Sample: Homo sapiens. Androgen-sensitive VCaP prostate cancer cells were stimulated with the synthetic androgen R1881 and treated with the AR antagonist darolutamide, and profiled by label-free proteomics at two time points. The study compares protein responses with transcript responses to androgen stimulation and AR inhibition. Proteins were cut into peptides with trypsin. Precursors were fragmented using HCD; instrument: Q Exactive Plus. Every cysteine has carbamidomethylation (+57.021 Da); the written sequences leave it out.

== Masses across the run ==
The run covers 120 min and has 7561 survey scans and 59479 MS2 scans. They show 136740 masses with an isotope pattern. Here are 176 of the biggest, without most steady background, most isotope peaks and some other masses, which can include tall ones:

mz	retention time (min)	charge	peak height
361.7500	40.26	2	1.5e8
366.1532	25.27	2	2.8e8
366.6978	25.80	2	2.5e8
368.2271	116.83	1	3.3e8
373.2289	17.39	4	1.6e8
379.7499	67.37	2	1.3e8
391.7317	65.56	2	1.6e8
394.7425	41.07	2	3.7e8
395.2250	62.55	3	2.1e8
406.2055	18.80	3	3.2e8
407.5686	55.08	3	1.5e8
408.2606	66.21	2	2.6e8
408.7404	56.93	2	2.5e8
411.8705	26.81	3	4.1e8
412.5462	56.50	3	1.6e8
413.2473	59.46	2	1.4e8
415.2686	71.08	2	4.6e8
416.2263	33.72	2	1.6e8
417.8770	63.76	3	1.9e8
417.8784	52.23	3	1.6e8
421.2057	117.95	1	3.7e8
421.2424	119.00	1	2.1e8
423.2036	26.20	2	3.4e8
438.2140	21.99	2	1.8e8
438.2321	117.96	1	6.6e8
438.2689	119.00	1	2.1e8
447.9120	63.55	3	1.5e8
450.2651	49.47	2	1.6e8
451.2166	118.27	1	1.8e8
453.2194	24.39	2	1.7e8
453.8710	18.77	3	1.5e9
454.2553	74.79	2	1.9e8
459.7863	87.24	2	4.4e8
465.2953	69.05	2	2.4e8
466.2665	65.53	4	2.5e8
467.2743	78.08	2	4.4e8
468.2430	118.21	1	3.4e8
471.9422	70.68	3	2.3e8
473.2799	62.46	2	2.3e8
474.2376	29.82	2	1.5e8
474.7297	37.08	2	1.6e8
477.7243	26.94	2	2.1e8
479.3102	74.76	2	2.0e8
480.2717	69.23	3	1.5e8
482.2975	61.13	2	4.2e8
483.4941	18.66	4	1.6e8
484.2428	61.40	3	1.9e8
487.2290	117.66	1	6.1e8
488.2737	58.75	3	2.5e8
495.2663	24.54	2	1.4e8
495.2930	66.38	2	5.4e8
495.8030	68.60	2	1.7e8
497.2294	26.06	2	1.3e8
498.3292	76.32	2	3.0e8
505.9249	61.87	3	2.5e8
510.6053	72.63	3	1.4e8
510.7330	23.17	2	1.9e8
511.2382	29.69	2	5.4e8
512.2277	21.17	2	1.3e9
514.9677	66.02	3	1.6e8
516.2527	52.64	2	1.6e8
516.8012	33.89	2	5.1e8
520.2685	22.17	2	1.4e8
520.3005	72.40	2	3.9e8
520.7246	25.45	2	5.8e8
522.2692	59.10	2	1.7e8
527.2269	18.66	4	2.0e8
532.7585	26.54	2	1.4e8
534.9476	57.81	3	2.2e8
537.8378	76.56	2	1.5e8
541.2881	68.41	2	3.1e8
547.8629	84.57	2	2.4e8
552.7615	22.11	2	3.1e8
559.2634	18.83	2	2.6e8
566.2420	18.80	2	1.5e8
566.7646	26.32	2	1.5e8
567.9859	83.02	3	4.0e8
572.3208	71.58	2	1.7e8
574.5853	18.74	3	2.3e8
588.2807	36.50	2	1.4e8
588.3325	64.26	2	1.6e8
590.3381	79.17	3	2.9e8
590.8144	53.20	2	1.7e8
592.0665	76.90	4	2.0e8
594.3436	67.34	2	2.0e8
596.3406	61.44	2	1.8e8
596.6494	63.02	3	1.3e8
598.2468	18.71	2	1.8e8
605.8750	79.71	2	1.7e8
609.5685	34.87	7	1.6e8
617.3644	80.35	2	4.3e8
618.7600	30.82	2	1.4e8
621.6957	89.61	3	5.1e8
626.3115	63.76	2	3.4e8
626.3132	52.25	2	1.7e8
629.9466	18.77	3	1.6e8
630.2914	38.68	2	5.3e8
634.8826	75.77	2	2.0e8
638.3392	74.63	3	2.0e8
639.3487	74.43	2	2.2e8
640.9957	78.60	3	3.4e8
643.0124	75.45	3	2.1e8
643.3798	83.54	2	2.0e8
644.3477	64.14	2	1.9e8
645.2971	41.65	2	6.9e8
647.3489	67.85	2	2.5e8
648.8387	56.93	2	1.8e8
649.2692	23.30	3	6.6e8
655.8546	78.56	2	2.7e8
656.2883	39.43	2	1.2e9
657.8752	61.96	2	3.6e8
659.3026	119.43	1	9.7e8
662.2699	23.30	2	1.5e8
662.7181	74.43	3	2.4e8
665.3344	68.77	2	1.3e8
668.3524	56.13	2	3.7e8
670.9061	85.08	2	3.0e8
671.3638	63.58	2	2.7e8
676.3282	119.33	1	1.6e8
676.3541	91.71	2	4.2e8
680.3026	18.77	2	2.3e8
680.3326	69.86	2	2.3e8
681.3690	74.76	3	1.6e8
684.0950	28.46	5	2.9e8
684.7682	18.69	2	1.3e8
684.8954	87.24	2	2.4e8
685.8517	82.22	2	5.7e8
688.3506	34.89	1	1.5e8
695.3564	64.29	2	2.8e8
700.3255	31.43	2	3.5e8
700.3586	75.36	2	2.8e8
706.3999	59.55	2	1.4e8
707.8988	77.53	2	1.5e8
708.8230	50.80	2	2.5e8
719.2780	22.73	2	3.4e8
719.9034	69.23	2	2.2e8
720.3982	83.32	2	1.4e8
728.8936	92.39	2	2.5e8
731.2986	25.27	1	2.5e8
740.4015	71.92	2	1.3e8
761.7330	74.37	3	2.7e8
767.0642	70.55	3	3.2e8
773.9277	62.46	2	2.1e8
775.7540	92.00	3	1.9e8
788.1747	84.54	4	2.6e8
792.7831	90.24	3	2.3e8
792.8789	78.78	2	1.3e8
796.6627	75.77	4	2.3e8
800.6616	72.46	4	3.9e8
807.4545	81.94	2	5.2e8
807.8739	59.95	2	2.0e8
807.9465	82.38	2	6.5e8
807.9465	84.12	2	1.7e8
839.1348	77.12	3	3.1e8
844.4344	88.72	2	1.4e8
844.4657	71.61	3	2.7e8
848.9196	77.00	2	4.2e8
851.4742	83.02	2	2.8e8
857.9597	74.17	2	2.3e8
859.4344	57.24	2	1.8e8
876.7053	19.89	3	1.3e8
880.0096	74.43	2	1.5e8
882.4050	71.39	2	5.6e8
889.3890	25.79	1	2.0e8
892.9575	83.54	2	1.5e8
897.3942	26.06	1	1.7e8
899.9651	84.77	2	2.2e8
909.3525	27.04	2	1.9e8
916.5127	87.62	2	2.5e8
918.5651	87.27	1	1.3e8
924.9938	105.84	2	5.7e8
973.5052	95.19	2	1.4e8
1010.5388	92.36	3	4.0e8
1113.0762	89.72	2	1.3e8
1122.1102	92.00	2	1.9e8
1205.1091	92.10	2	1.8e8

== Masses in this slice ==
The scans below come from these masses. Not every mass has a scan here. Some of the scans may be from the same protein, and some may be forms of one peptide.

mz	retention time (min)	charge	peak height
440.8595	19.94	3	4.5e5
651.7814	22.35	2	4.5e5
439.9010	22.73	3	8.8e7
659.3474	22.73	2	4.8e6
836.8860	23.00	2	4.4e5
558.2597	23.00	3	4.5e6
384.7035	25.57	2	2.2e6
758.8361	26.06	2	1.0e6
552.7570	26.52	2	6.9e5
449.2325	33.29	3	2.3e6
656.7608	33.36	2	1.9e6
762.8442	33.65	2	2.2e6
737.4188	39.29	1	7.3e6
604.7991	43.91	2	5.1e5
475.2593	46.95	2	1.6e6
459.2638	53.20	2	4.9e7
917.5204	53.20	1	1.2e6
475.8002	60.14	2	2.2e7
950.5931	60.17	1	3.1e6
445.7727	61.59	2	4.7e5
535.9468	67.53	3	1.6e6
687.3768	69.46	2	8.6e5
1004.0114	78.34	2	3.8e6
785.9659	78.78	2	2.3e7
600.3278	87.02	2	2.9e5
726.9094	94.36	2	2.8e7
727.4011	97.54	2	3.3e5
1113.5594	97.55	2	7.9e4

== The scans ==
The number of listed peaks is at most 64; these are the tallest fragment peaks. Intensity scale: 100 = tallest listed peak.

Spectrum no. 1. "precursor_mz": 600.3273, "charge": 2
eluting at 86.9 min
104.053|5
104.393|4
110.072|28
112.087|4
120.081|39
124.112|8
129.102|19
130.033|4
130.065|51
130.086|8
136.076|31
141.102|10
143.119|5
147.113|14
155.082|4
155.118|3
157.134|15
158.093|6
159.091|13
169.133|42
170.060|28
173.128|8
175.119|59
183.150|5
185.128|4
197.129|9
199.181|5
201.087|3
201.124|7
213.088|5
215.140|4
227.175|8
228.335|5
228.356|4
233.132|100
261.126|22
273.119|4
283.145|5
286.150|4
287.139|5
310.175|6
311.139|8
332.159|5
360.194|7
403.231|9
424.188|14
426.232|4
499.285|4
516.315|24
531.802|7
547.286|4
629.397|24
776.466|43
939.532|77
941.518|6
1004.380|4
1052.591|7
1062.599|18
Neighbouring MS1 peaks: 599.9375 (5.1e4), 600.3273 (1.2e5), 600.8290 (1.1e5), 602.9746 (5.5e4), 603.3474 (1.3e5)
Marked peaks:
imm. M: 104.053
imm. R-17: 112.087
imm. F: 120.081
imm. Y: 136.076
y(1)-17: 158.093
y(1): 175.119
b(2)-64: 197.129
internal LL-28: 199.181
internal LL: 227.175
a(2): 233.132
b(2): 261.126
y(2)-17: 273.119
internal YF-28: 283.145
internal YF: 311.139
b(3)-64: 360.194
y(3): 403.231
b(3): 424.188
y(4)-17: 499.285
y(4): 516.315
y(5): 629.397
y(6): 776.466
y(7): 939.532
Best hit: M(ox)IYFLLLDR - 99%
Source protein: Serine/threonine-protein kinase BRSK2 (BRSK2, Q8IWQ3)

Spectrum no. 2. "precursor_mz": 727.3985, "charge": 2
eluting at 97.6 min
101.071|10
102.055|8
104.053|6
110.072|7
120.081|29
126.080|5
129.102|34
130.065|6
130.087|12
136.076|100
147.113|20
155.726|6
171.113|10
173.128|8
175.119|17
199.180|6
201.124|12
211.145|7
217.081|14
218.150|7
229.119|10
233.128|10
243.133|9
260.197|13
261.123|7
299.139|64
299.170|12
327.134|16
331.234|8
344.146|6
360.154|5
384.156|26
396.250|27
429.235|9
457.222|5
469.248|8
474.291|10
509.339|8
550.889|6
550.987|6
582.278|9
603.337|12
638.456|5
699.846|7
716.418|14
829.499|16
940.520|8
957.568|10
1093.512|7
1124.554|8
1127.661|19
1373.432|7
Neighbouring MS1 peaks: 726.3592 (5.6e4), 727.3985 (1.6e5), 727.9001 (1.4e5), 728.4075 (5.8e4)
Marked peaks:
imm. Q: 101.071
imm. E: 102.055
y(1)-18: 129.102
y(1)-17: 130.087
imm. Y: 136.076
y(1): 147.113
internal GL: 171.113
internal LE: 243.133
y(2): 260.197
a(2): 299.139
internal GLQ: 299.170
b(2): 327.134
internal EN(deam)V: 344.146
b(3): 384.156
y(4): 474.291
y(5): 603.337
y(6): 716.418
y(7): 829.499
y(8)-17: 940.520
y(8): 957.568
y(10): 1127.661
Best hit: YYGLQILEN(deam)VIK - 95%
Source protein: Exportin-1 (XPO1, O14980)

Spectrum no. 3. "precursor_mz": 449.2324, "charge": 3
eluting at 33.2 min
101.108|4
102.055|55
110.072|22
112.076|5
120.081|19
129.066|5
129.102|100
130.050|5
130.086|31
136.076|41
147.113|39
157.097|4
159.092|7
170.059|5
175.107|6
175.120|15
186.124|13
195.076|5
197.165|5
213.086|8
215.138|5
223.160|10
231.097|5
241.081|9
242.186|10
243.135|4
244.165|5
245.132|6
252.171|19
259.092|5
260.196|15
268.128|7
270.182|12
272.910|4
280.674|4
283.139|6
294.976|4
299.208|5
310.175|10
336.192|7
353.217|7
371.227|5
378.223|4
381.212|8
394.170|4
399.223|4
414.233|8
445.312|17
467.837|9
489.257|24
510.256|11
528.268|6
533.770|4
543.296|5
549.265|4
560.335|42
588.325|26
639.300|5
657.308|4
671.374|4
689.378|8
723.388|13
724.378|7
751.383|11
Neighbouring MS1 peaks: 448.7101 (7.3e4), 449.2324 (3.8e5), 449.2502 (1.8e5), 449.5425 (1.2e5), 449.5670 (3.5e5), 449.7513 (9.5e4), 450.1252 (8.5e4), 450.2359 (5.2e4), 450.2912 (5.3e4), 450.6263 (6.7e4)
Marked peaks:
imm. K: 101.108
imm. E: 102.055
a(1): 129.102
y(1)-17: 130.086
y(1): 147.113
b(1): 157.097
internal GK: 186.124
internal LE-28: 215.138
y(4)^2: 223.160
internal EE-28: 231.097
internal EE-18: 241.081
a(2): 242.186
internal LE: 243.135
b(2)-18: 252.171
internal EE: 259.092
y(2): 260.196
b(2): 270.182
y(5)^2: 280.674
internal GKL: 299.208
y(6)-18^2: 336.192
a(3): 371.227
b(3)-18: 381.212
b(3): 399.223
internal DGKL: 414.233
y(4): 445.312
b(4)-18: 510.256
b(4): 528.268
y(5): 560.335
b(5)-18: 639.300
b(5): 657.308
y(6)-18: 671.374
y(6): 689.378
Best hit: (fo)-KLEEEEDGKLK - 90%
Source protein: DNA topoisomerase 1 (TOP1, P11387)

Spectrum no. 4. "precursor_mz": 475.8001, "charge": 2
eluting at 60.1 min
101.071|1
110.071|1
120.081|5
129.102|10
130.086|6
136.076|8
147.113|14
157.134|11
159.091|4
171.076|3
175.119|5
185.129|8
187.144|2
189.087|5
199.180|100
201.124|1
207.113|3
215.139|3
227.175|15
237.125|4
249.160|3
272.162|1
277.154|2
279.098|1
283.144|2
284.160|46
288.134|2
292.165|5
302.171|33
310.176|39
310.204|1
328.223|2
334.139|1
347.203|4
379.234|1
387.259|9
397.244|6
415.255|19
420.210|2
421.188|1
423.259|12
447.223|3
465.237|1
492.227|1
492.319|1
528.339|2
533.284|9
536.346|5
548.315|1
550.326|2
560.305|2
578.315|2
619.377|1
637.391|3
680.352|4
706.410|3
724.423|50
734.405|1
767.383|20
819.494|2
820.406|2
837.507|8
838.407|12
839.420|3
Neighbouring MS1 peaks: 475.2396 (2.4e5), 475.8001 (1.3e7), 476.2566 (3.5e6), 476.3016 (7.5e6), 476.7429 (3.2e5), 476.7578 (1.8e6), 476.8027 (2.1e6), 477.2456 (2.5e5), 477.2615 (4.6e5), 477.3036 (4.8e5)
Marked peaks:
y(1)-18: 129.102
y(1)-17: 130.086
imm. Y: 136.076
y(1): 147.113
internal ST-18: 171.076
internal TL-28: 187.144
internal ST: 189.087
a(2): 199.180
internal IS: 201.124
internal TL: 215.139
b(2): 227.175
internal IY-28: 249.160
internal IY: 277.154
internal IST-18: 284.160
y(2)-18: 292.165
internal IST: 302.171
y(2): 310.176
internal TLI: 328.223
a(4): 387.259
b(4)-18: 397.244
b(4): 415.255
y(3): 423.259
b(5): 528.339
y(4): 536.346
y(5)-18: 619.377
y(5): 637.391
y(6)-18: 706.410
y(6): 724.423
y(7)-18: 819.494
y(7): 837.507
Best hit: LISTLIYK - 99%
Source protein: Exportin-1 (XPO1, O14980)
Probably co-isolated: IASFWATR [z=2] - y(1) 175.119, b(2) 185.129, b(3) 272.162, y(3) 347.203, y(4) 533.284, y(5) 680.352, y(6) 767.383

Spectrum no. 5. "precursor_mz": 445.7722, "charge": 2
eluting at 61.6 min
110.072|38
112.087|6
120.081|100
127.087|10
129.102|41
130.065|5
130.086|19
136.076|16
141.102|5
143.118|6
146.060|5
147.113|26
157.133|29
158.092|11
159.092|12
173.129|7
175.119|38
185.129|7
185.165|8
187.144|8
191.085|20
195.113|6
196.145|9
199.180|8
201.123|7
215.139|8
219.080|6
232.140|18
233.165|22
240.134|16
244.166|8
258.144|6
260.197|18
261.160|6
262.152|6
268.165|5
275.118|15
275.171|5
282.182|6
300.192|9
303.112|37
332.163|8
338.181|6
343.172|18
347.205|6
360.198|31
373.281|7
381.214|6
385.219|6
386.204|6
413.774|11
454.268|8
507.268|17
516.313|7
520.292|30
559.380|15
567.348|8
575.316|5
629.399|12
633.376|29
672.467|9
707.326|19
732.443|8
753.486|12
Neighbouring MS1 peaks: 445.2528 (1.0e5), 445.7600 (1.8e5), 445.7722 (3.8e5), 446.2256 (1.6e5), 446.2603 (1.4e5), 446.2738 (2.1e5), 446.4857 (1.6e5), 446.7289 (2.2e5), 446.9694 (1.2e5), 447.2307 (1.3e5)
Marked peaks:
y(1)-18: 129.102
y(1)-17: 130.086
y(1): 147.113
a(2): 191.085
b(2): 219.080
y(2): 260.197
b(3)-64: 268.165
b(3): 332.163
y(3): 373.281
prec-64^2: 413.774
b(5)-64: 454.268
y(5): 559.380
b(6)-64: 567.348
y(6): 672.467
Best hit: M(ox)ALSVLLK - 90%
Source protein: Protein MON2 homolog (MON2, Q7Z3U7)

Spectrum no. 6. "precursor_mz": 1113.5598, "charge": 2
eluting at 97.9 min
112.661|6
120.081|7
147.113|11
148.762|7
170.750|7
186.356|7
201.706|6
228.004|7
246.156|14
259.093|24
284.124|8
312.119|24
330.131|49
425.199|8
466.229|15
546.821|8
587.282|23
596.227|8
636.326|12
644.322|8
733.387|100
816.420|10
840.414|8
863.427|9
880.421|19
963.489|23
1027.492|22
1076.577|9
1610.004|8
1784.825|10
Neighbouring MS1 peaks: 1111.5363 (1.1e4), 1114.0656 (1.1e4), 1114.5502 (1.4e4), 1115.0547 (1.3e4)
Marked peaks:
imm. F: 120.081
y(1): 147.113
b(2): 259.093
b(3)-18: 312.119
b(3): 330.131
b(4)-18: 425.199
y(4): 466.229
internal PGLGFD: 587.282
y(6): 636.326
y(7): 733.387
y(8)-64: 816.420
b(9)-18: 840.414
y(8): 880.421
y(9)-64: 963.489
y(9): 1027.492
y(10)-64: 1076.577
Best hit: EEALSTGGLDLIFM(ox)PGLGFDK - 90%
Source protein: 5-formyltetrahydrofolate cyclo-ligase (MTHFS, P49914)

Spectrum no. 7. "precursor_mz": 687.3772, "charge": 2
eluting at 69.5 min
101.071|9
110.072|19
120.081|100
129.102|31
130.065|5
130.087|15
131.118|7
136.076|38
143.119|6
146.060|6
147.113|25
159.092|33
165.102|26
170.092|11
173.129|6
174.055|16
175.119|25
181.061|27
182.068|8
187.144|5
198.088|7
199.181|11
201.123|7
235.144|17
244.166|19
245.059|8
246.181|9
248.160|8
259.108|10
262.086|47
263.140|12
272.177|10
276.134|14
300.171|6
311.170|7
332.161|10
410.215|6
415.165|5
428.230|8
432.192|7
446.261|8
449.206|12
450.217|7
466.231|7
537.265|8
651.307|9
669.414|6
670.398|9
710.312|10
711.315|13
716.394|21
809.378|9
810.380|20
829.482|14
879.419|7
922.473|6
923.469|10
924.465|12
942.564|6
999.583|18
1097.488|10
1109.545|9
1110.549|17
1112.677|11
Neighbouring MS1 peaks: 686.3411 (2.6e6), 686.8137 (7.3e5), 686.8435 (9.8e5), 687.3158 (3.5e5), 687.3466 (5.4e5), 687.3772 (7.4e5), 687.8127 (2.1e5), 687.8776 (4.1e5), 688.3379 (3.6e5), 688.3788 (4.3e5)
Marked peaks:
y(1)-18: 129.102
y(1)-17: 130.087
y(1): 147.113
b(2)-64: 198.088
b(2)-17: 245.059
y(2): 246.181
b(2): 262.086
b(3)-64: 311.170
b(4)-17: 415.165
b(4): 432.192
y(4): 446.261
y(7): 716.394
y(8): 829.482
y(9): 942.564
y(10): 999.583
y(11): 1112.677
Best hit: NM(ox)LGLLGNVAEVK - 99%
Source protein: Protein zer-1 homolog (ZER1, Q7Z7L7)

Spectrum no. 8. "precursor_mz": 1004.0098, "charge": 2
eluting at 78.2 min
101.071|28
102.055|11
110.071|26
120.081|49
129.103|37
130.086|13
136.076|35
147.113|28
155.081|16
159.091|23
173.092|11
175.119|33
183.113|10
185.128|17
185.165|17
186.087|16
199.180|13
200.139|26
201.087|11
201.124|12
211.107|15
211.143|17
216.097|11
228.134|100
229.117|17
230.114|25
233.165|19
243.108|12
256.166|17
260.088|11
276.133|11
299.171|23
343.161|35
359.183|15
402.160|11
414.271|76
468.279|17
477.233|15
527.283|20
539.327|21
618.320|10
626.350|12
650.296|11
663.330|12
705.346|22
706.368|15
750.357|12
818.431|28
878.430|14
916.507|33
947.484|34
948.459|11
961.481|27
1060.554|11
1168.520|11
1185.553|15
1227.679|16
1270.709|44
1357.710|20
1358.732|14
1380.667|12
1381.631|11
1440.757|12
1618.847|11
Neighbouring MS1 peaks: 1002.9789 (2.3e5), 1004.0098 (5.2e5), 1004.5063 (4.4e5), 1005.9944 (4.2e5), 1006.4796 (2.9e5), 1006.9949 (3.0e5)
Marked peaks:
imm. Q: 101.071
imm. E: 102.055
imm. F: 120.081
y(1): 175.119
a(2): 233.165
y(5): 618.320
b(5): 650.296
y(6): 705.346
y(7): 818.431
b(8): 947.484
b(9): 1060.554
y(11): 1270.709
y(12): 1357.710
Best hit: IFQNM(ox)SPLLELSSENLR - 95%
Source protein: Importin-11 (IPO11, Q9UI26)
Probably co-isolated: NLDLAVLELM(ox)QSSVDNTK [z=2] - y(1) 147.113, b(2) 228.134, b(3) 343.161, y(4) 477.233, b(5) 527.283, b(6) 626.350, y(6) 663.330, y(7) 750.357, y(12) 1380.667

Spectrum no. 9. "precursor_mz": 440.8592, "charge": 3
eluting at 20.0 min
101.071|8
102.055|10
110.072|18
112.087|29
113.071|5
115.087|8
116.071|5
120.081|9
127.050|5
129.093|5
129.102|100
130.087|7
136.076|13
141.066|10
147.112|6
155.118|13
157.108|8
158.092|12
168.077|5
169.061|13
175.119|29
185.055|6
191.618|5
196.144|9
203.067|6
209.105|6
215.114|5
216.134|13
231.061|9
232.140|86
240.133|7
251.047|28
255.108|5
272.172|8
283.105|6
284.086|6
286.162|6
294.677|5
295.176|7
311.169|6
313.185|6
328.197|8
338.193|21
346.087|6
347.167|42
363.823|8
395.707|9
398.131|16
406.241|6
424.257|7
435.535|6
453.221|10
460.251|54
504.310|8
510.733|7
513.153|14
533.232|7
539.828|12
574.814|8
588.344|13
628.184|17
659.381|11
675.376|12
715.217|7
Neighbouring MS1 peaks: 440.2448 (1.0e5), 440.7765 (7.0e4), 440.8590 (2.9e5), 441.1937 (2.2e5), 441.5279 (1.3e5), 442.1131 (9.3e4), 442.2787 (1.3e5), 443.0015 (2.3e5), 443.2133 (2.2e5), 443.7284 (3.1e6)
Marked peaks:
a(1): 101.071
imm. R-17: 112.087
y(1)-18: 157.108
a(2): 158.092
b(2)-18: 168.077
b(2)-17: 169.061
y(1): 175.119
internal DS-18: 185.055
internal DS: 203.067
y(2)-17: 215.114
internal SK: 216.134
internal DD: 231.061
y(2): 232.140
b(3)-18: 283.105
b(3)-17: 284.086
y(5)-17^2: 286.162
y(5)^2: 294.677
y(6)^2: 338.193
internal DDD: 346.087
y(3): 347.167
y(7)^2: 395.707
b(4)-18: 398.131
y(8)^2: 453.221
y(4): 460.251
y(9)^2: 510.733
b(5)-18: 513.153
y(5): 588.344
b(6)-18: 628.184
y(6): 675.376
b(7)-18: 715.217
Best hit: QGDDDDSKIN(deam)GR - 99%
Source protein: Pumilio homolog 2 (PUM2, Q8TB72)

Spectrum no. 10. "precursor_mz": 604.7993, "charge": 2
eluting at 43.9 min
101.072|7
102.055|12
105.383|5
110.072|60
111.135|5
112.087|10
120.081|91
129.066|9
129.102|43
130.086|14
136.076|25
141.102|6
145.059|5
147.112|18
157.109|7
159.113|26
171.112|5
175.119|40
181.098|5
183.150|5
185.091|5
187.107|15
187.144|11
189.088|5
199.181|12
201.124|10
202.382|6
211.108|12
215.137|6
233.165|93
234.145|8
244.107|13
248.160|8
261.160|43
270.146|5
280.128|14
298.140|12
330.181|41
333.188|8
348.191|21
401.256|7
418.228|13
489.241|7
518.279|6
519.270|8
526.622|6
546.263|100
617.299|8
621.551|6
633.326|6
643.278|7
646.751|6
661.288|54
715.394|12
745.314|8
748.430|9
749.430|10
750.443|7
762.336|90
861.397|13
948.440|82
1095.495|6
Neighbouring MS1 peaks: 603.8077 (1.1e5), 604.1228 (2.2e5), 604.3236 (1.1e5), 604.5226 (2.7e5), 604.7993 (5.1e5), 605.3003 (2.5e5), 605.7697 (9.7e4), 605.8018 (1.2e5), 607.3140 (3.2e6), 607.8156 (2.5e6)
Marked peaks:
imm. Q: 101.072
imm. E: 102.055
imm. R-17: 112.087
imm. F: 120.081
y(1)-18: 157.109
internal SV-28: 159.113
y(1): 175.119
internal SV: 187.107
internal VT: 201.124
a(2): 233.165
b(2): 261.160
b(3)-18: 330.181
b(3): 348.191
y(4): 489.241
y(5): 546.263
y(6)-18: 643.278
y(6): 661.288
y(7)-17: 745.314
y(7): 762.336
y(8): 861.397
y(9): 948.440
y(10): 1095.495
Best hit: IFSVTN(deam)GGQER - 99%
Source protein: Amine oxidase [flavin-containing] A (MAOA, P21397)

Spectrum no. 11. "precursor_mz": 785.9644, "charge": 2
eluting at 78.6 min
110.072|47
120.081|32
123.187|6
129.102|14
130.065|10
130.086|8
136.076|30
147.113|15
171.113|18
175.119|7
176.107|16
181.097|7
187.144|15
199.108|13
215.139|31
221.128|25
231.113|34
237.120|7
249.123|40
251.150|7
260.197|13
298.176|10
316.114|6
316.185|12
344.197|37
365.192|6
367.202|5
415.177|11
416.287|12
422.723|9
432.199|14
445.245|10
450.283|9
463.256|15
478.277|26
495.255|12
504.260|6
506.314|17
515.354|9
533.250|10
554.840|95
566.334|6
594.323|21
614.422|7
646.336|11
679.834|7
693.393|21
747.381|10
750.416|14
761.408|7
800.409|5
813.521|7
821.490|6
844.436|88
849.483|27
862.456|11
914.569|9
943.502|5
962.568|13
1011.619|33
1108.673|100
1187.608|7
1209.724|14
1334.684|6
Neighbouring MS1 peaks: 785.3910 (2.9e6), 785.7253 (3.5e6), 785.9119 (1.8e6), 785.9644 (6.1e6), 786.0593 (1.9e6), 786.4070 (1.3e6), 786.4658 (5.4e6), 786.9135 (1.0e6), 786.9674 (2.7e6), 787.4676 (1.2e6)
Marked peaks:
imm. F: 120.081
y(1)-18: 129.102
y(1)-17: 130.086
y(1): 147.113
internal TP-28: 171.113
internal TP-18: 181.097
internal TI-28: 187.144
internal TP: 199.108
internal TI: 215.139
a(2): 221.128
b(2)-18: 231.113
b(2): 249.123
y(2): 260.197
internal TIT-18: 298.176
internal TIT: 316.185
b(3)-18: 344.197
y(4): 416.287
b(4)-18: 445.245
b(4): 463.256
internal PPTAQ: 495.255
y(10)^2: 506.314
y(5): 515.354
y(11)^2: 554.840
internal PPTAQV: 594.323
y(6): 614.422
y(8): 813.521
y(9): 914.569
y(10): 1011.619
y(11): 1108.673
y(12): 1209.724
Best hit: FTITPPTAQVVGVLK - 99%
Source protein: F-actin-capping protein subunit alpha-1 (CAPZA1, P52907)

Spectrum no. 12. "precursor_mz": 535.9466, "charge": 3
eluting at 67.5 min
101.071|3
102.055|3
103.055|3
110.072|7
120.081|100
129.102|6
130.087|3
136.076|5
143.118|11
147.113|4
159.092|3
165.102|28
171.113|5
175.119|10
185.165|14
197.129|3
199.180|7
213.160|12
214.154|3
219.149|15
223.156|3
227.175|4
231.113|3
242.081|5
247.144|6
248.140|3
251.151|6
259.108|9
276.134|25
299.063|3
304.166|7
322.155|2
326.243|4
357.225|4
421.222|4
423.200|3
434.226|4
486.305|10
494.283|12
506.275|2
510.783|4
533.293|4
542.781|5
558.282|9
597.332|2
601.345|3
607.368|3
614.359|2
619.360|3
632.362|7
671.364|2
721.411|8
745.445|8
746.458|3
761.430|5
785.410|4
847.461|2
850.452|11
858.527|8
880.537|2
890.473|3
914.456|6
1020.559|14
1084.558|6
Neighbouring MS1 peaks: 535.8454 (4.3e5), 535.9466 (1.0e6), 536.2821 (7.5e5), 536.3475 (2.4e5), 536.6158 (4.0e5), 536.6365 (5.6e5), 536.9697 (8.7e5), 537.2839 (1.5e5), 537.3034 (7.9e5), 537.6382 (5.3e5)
Marked peaks:
imm. Q: 101.071
imm. E: 102.055
imm. H: 110.072
imm. F: 120.081
internal GI-28: 143.118
internal GI: 171.113
y(1): 175.119
internal FV-28: 219.149
internal IH-28: 223.156
internal FV: 247.144
a(2): 248.140
internal IH: 251.151
b(2)-17: 259.108
b(2): 276.134
internal FVG: 304.166
y(2): 322.155
y(3)-64: 357.225
y(3): 421.222
b(3): 423.200
y(4)-64: 494.283
y(9)-64^2: 510.783
y(9)^2: 542.781
y(4): 558.282
y(5)-64: 607.368
y(5): 671.364
y(6)-64: 721.411
y(6): 785.410
y(7)-64: 850.452
y(7): 914.456
y(9)-64: 1020.559
y(9): 1084.558
Best hit: FQFVGIENIHVM(ox)R - 99%
Source protein: Phosphatidylinositol-3,5-bisphosphate 3-phosphatase MTMR6 (MTMR6, Q9Y217)

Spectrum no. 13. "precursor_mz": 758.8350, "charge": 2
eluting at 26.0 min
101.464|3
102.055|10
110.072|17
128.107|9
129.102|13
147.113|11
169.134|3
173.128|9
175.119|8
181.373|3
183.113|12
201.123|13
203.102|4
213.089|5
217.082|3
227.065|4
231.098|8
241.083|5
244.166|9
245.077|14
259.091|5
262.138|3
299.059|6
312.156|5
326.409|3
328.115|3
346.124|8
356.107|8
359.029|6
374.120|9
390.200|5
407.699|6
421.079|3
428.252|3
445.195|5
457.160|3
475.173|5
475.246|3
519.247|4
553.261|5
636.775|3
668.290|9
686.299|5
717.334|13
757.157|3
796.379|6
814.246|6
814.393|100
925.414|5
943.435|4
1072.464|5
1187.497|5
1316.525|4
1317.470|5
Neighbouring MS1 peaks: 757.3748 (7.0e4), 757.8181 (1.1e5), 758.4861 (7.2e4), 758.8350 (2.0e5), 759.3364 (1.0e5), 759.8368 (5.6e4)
Marked peaks:
imm. E: 102.055
y(1)-18: 129.102
y(1): 147.113
a(2): 173.128
b(2)-18: 183.113
b(2): 201.123
internal TE-28: 203.102
internal TE-18: 213.089
internal ED-28: 217.082
internal ED-18: 227.065
internal TE: 231.098
internal EE-18: 241.083
internal ED: 245.077
internal EE: 259.091
y(2): 262.138
b(3)-18: 312.156
internal TED-18: 328.115
internal TED: 346.124
internal EDE-18: 356.107
internal EDE: 374.120
y(3): 390.200
y(7)^2: 407.699
b(4): 445.195
y(4): 519.247
internal PPTEQ: 553.261
internal PPTEQD: 668.290
y(6): 717.334
y(7)-18: 796.379
y(7): 814.393
y(8)-18: 925.414
y(8): 943.435
y(9): 1072.464
y(10): 1187.497
y(11): 1316.525
Best hit: VTEDEEPPTEQDK - 99%
Source protein: Importin-11 (IPO11, Q9UI26)

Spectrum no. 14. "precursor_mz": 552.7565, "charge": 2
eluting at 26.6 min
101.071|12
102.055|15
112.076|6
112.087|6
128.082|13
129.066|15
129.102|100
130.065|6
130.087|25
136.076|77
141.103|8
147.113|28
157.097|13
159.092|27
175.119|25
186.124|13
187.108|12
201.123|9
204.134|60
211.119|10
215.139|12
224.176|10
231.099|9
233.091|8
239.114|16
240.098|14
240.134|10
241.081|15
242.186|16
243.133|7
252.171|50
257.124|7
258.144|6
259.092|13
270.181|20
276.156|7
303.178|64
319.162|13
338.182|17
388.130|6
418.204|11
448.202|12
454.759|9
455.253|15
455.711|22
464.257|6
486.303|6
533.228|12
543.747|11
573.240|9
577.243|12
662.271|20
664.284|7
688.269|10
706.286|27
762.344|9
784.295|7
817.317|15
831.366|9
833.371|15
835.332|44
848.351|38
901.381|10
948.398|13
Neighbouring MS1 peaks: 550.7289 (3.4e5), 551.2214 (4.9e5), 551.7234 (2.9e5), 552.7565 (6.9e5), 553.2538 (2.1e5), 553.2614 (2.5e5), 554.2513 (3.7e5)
Compared with scan 3, the neutral mass is about 241.18 Da lighter. Recurring here: scan 3's b(1), b(2) and y(1). Shifted by that mass: that scan's y(4) to 204.134 (y(2) here), y(5) to 319.162 (y(3) here), y(6) to 448.202 (y(4) here).
Marked peaks:
imm. E: 102.055
a(1): 129.102
y(1)-17: 130.087
y(1): 147.113
b(1): 157.097
y(2)-18: 186.124
y(2)-17: 187.108
y(2): 204.134
internal LE-28: 215.139
internal EE-28: 231.099
internal EE-18: 241.081
a(2): 242.186
internal LE: 243.133
b(2)-18: 252.171
internal EE: 259.092
b(2): 270.181
y(3): 319.162
y(4): 448.202
prec-18^2: 543.747
y(5): 577.243
y(6)-18: 688.269
y(6): 706.286
y(7)-18: 817.317
y(7): 835.332
b(7): 901.381
Best hit: (fo)-KLEEEEDGK - 90%
Source protein: DNA topoisomerase 1 (TOP1, P11387)

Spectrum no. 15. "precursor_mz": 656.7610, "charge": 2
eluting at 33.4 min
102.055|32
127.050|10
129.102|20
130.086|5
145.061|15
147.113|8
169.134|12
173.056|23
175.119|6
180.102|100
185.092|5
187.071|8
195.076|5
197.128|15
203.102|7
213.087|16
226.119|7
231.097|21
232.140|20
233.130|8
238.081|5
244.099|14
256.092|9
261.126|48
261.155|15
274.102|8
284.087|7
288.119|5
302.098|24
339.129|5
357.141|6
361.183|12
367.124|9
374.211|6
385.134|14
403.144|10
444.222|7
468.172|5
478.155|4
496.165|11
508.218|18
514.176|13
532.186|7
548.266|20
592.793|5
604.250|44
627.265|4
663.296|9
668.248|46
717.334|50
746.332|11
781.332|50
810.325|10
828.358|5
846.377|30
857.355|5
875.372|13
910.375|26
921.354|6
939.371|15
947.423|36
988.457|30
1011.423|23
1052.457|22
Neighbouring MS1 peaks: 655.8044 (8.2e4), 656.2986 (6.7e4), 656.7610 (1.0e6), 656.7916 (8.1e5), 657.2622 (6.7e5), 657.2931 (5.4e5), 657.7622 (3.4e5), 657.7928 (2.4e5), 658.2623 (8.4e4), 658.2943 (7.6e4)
Marked peaks: no assignments
Best hit: unknown
Some peaks fit a peptide that may have been co-isolated: LM(ox)IEM(ox)DGTENK [z=2] - y(1) 147.113, b(2) 261.126, y(2) 261.155, b(3) 374.211, y(5) 548.266, y(6) 663.296, y(7) 810.325, y(8) 939.371, y(9) 1052.457

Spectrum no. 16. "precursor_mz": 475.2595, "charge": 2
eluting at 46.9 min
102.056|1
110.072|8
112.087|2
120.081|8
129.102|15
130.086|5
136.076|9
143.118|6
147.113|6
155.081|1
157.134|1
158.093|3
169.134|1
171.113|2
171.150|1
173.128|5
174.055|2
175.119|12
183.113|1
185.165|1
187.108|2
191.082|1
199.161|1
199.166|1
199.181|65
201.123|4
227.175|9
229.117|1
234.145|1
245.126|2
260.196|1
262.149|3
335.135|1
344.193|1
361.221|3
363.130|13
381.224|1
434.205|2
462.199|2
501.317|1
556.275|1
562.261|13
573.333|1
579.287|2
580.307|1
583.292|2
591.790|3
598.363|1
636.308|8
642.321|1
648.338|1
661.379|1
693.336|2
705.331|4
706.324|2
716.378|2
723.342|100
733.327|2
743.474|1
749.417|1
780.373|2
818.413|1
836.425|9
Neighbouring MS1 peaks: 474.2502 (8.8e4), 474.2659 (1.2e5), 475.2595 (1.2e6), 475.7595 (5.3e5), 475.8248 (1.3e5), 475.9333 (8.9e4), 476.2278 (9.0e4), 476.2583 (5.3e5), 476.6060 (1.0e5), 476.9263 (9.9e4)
Marked peaks:
imm. R-17: 112.087
y(1)-17: 158.093
internal IS-28: 173.128
y(1): 175.119
internal IS-18: 183.113
internal VS: 187.108
a(2): 199.181
internal IS: 201.123
b(2): 227.175
y(2)-17: 245.126
y(2): 262.149
y(3)-17: 344.193
y(3): 361.221
internal SGW(diox): 363.130
internal SGW(diox)V: 462.199
y(4)-17: 562.261
y(4): 579.287
y(5): 636.308
y(6)-18: 705.331
y(6): 723.342
y(7)-18: 818.413
y(7): 836.425
Best hit: LISGW(diox)VSR - 90%
Source protein: Exportin-1 (XPO1, O14980)

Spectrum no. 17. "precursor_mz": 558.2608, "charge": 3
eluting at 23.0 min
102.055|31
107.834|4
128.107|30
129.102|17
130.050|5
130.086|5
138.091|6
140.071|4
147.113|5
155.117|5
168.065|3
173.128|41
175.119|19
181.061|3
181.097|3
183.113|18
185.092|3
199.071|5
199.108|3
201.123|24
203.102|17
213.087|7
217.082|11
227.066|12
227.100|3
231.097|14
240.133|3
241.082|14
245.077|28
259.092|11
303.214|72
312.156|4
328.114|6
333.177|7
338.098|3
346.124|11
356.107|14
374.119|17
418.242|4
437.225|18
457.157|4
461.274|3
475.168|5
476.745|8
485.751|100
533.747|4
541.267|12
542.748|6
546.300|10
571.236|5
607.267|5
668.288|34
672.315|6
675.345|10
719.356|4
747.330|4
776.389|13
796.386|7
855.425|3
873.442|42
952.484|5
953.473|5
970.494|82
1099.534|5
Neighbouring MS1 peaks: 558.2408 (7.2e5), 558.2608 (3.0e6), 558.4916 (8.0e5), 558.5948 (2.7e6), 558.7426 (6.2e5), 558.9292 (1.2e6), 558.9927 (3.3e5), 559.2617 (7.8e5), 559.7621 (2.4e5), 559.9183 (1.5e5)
Relative to scan 13, this peptide measures about 156.11 Da heavier. Shared peaks include that scan's b(2). Moved by the same mass: that scan's y(1) to 303.214 (y(2) here), y(2) to 418.242 (y(3) here), y(3) to 546.300 (y(4) here), y(4) to 675.345 (y(5) here), y(6) to 873.442 (y(7) here).
Marked peaks:
imm. E: 102.055
a(2): 173.128
y(1): 175.119
internal PT-18: 181.097
b(2)-18: 183.113
internal PT: 199.108
b(2): 201.123
internal TE-28: 203.102
internal TE-18: 213.087
internal ED-28: 217.082
internal ED-18: 227.066
internal EP: 227.100
internal TE: 231.097
internal EE-18: 241.082
internal ED: 245.077
internal EE: 259.092
y(2): 303.214
b(3)-18: 312.156
internal TED-18: 328.114
internal TED: 346.124
internal EDE-18: 356.107
internal EDE: 374.119
y(3): 418.242
y(7)^2: 437.225
internal TEDE: 475.168
y(8)-18^2: 476.745
y(8)^2: 485.751
y(9)-18^2: 541.267
y(4): 546.300
internal PTEQD: 571.236
internal PPTEQD: 668.288
y(5): 675.345
y(6): 776.389
y(7)-18: 855.425
y(7): 873.442
y(8)-18: 952.484
y(8)-17: 953.473
y(8): 970.494
y(9): 1099.534
Best hit: VTEDEEPPTEQDKR - 99%
Source protein: Importin-11 (IPO11, Q9UI26)

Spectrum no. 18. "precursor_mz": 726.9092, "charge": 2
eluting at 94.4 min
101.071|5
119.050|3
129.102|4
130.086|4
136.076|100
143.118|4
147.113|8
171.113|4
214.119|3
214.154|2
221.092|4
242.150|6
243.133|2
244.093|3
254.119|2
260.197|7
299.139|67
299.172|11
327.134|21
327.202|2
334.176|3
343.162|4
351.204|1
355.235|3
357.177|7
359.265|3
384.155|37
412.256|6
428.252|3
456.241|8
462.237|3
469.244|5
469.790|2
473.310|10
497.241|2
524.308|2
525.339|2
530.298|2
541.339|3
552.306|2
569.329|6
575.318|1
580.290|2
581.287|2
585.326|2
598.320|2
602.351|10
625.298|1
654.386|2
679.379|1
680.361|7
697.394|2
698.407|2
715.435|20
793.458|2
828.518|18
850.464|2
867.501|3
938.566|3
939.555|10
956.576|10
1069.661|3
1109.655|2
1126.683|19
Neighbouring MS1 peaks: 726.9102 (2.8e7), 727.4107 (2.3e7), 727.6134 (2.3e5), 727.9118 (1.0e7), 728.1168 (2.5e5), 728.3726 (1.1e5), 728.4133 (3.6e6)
Compared with scan 2, the neutral mass is about 0.98 Da lighter. Recurring here: scan 2's b(2), b(3), y(1) and y(2). Moved by the same mass: that scan's y(4) to 473.310, y(5) to 602.351, y(6) to 715.435, y(7) to 828.518, y(8) to 956.576.
Marked peaks:
imm. Q: 101.071
y(1)-18: 129.102
y(1)-17: 130.086
imm. Y: 136.076
internal GL-28: 143.118
y(1): 147.113
internal GL: 171.113
internal NV: 214.119
internal LQ-28: 214.154
internal YG: 221.092
internal LQ: 242.150
internal LE: 243.133
internal EN: 244.093
y(2): 260.197
a(2): 299.139
internal GLQ: 299.172
b(2): 327.134
internal NVI: 327.202
internal YGL: 334.176
internal ENV: 343.162
internal LQI: 355.235
internal LEN: 357.177
y(3): 359.265
b(3): 384.155
internal GLQI: 412.256
internal YGLQ: 462.237
a(4): 469.244
y(8)-18^2: 469.790
y(4): 473.310
b(4): 497.241
y(5)-17: 585.326
y(5): 602.351
b(5): 625.298
y(6)-17: 698.407
y(6): 715.435
y(7): 828.518
y(8)-18: 938.566
y(8)-17: 939.555
y(8): 956.576
y(9): 1069.661
y(10)-17: 1109.655
y(10): 1126.683
Best hit: YYGLQILENVIK - 99%
Source protein: Exportin-1 (XPO1, O14980)

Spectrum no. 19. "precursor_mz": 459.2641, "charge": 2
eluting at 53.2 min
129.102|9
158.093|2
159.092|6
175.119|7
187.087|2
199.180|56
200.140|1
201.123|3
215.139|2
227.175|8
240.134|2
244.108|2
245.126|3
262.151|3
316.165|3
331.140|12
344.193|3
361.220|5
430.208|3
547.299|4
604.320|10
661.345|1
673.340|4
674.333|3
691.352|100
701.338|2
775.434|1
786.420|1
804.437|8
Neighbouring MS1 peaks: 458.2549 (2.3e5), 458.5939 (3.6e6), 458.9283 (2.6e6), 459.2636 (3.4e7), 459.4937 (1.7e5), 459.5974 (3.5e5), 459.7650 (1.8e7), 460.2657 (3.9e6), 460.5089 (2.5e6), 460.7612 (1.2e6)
Against scan 16, the neutral mass is about 31.99 Da lighter. The peaks in common include that scan's b(2), y(1), y(2) and y(3). Moved by the same mass: scan 16's y(4) to 547.299, y(5) to 604.320, y(6) to 691.352, y(7) to 804.437.
Marked peaks:
y(1)-17: 158.093
imm. W: 159.092
y(1): 175.119
a(2): 199.180
internal IS: 201.123
b(2): 227.175
internal GW: 244.108
y(2)-17: 245.126
y(2): 262.151
internal SGW: 331.140
y(3)-17: 344.193
y(3): 361.220
internal SGWV: 430.208
y(4): 547.299
y(5): 604.320
y(6)-18: 673.340
y(6): 691.352
y(7)-18: 786.420
y(7): 804.437
Best hit: LISGWVSR - 99%
Source protein: Exportin-1 (XPO1, O14980)

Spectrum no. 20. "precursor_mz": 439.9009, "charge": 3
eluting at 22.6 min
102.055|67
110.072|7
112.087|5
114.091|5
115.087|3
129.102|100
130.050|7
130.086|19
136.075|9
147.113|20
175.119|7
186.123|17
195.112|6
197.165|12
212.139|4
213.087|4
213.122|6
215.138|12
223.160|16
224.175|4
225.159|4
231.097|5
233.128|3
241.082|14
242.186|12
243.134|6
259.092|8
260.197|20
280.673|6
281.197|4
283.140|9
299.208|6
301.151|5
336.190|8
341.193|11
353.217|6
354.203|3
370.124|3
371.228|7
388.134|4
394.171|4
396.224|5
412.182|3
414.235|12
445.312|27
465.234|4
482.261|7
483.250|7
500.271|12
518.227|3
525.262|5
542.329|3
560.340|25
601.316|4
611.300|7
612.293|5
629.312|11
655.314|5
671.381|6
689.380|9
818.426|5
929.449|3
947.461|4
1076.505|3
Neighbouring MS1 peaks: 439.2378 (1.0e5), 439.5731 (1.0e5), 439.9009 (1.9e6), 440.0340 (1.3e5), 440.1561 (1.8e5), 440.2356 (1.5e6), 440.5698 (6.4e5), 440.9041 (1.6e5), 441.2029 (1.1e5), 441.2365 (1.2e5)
Relative to scan 3, the neutral mass is about 27.99 Da lighter. Recurring here: that scan's y(1), y(2), y(4), y(4)^2, y(5), y(5)^2 and y(6). Shifted by that mass: that scan's b(2) to 242.186, b(3) to 371.228, b(4) to 500.271, b(5) to 629.312.
Marked peaks:
imm. E: 102.055
y(1)-18: 129.102
y(1)-17: 130.086
y(1): 147.113
internal GK: 186.123
internal LE-28: 215.138
y(4)^2: 223.160
b(2)-18: 224.175
b(2)-17: 225.159
internal EE-28: 231.097
internal EE-18: 241.082
b(2): 242.186
internal LE: 243.134
internal EE: 259.092
y(2): 260.197
y(5)^2: 280.673
internal GKL: 299.208
internal DGK: 301.151
y(6)-18^2: 336.190
b(3)-18: 353.217
b(3)-17: 354.203
internal EEE-18: 370.124
b(3): 371.228
internal EEE: 388.134
internal DGKL: 414.235
y(4): 445.312
y(8)-18^2: 465.234
b(4)-18: 482.261
b(4)-17: 483.250
b(4): 500.271
y(5)-18: 542.329
y(5): 560.340
a(5): 601.316
b(5)-18: 611.300
b(5): 629.312
y(6): 689.380
y(7): 818.426
y(8)-18: 929.449
y(8): 947.461
y(9): 1076.505
Best hit: KLEEEEDGKLK - 99%
Source protein: DNA topoisomerase 1 (TOP1, P11387)

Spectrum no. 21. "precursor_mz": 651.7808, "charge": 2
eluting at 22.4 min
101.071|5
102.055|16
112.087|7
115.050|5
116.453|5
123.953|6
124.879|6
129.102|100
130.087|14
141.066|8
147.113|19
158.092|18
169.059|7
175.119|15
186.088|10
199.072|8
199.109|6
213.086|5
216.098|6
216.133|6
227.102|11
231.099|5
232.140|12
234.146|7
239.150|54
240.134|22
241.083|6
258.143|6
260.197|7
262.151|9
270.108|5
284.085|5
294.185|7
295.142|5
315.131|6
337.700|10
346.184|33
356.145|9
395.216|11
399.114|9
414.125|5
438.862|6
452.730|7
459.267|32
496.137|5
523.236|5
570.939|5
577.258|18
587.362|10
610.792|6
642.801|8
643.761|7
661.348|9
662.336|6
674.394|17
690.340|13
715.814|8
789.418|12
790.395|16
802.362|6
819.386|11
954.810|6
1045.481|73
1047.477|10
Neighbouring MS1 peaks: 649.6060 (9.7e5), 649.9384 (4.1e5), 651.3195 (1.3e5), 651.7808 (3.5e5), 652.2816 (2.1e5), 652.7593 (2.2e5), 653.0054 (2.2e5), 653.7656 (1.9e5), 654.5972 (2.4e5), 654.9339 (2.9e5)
Marked peaks:
imm. Q: 101.071
imm. R-17: 112.087
a(2): 141.066
y(1)-17: 158.092
b(2): 169.059
y(1): 175.119
y(2): 232.140
b(3): 284.085
y(6)^2: 337.700
y(3): 346.184
y(7)^2: 395.216
b(4): 399.114
y(8)^2: 452.730
y(4): 459.267
b(5)-18: 496.137
y(5): 587.362
y(6): 674.394
y(7): 789.418
Best hit: (pyro)-QGDDDDSKINGR - 99%
Source protein: Pumilio homolog 2 (PUM2, Q8TB72)

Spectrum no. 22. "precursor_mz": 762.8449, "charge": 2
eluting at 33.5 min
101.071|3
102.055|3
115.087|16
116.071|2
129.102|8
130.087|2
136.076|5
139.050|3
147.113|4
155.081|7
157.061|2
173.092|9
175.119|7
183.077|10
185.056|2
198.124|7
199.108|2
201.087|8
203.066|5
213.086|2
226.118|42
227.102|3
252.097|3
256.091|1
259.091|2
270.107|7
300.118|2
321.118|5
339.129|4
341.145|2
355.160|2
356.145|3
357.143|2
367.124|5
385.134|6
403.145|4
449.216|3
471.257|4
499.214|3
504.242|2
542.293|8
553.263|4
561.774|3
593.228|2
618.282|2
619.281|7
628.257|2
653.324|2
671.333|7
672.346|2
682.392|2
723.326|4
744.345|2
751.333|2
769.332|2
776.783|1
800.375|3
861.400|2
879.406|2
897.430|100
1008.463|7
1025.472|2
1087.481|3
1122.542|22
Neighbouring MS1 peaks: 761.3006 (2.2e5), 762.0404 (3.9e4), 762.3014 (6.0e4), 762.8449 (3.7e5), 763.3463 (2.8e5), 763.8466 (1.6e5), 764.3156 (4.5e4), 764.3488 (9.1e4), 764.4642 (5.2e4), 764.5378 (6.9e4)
Marked peaks:
imm. Q: 101.071
a(1): 102.055
y(1)-18: 129.102
y(1)-17: 130.087
y(1): 147.113
a(2): 173.092
b(2)-18: 183.077
internal SD-18: 185.056
internal PQ-28: 198.124
internal PE-28: 199.108
b(2): 201.087
internal SD: 203.066
internal DP: 213.086
internal PQ: 226.118
internal PE: 227.102
internal EE: 259.091
b(3)-18: 270.107
internal SDP: 300.118
internal DPQ: 341.145
internal QPE: 355.160
internal PEE: 356.145
b(4)-18: 385.134
b(4): 403.145
y(9)^2: 449.216
y(5): 471.257
y(10)-18^2: 504.242
y(6): 542.293
y(11)-17^2: 553.263
y(11)^2: 561.774
b(6): 628.257
y(7)-18: 653.324
y(7): 671.333
y(8): 800.375
y(9): 897.430
y(10)-17: 1008.463
y(11): 1122.542
Best hit: EASDPQPEEAD(-h2o)GGLK - 85%; alternatively none of these - 15%
Source protein: F-actin-capping protein subunit alpha-1 (CAPZA1, P52907)

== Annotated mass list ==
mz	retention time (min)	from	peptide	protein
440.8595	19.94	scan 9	QGDDDDSKIN(deam)GR	PUM2
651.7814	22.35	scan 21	(pyro)-QGDDDDSKINGR	PUM2
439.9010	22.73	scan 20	KLEEEEDGKLK	TOP1
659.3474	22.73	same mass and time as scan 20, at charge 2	KLEEEEDGKLK	TOP1
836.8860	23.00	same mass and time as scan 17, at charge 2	VTEDEEPPTEQDKR	IPO11
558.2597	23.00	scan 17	VTEDEEPPTEQDKR	IPO11
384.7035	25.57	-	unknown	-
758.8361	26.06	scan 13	VTEDEEPPTEQDK	IPO11
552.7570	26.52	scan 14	(fo)-KLEEEEDGK	TOP1
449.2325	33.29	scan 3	(fo)-KLEEEEDGKLK	TOP1
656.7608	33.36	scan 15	unknown	-
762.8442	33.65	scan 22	EASDPQPEEAD(-h2o)GGLK	CAPZA1
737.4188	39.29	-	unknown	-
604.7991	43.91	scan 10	IFSVTN(deam)GGQER	MAOA
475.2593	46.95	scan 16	LISGW(diox)VSR	XPO1
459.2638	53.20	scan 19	LISGWVSR	XPO1
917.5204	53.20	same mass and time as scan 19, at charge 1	LISGWVSR	XPO1
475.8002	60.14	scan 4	LISTLIYK	XPO1
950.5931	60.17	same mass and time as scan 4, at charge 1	LISTLIYK	XPO1
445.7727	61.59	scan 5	M(ox)ALSVLLK	MON2
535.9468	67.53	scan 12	FQFVGIENIHVM(ox)R	MTMR6
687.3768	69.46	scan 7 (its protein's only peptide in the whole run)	NM(ox)LGLLGNVAEVK	ZER1 (rests on one peptide)
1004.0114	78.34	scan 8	IFQNM(ox)SPLLELSSENLR	IPO11
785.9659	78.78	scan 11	FTITPPTAQVVGVLK	CAPZA1
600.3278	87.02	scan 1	M(ox)IYFLLLDR	BRSK2
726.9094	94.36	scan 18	YYGLQILENVIK	XPO1
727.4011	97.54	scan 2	YYGLQILEN(deam)VIK	XPO1
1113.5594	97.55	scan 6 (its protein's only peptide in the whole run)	EEALSTGGLDLIFM(ox)PGLGFDK	MTHFS (rests on one peptide)

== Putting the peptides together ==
- Scans 2, 4, 16, 18 and 19: 3 peptides of Exportin-1 (XPO1, O14980). These scans cover residues 77-88, 246-253 and 758-765 of its 1071 residues.
- Scans 3, 14 and 20: 2 peptides of DNA topoisomerase 1 (TOP1, P11387). These scans cover residues 164-174 of its 765 residues.
- Scans 8, 13 and 17: 3 peptides of Importin-11 (IPO11, Q9UI26). These scans cover residues 688-704 and 905-918 of its 975 residues.
- Scans 11 and 22: 2 peptides of F-actin-capping protein subunit alpha-1 (CAPZA1, P52907). These scans cover residues 104-118 and 179-193 of its 286 residues.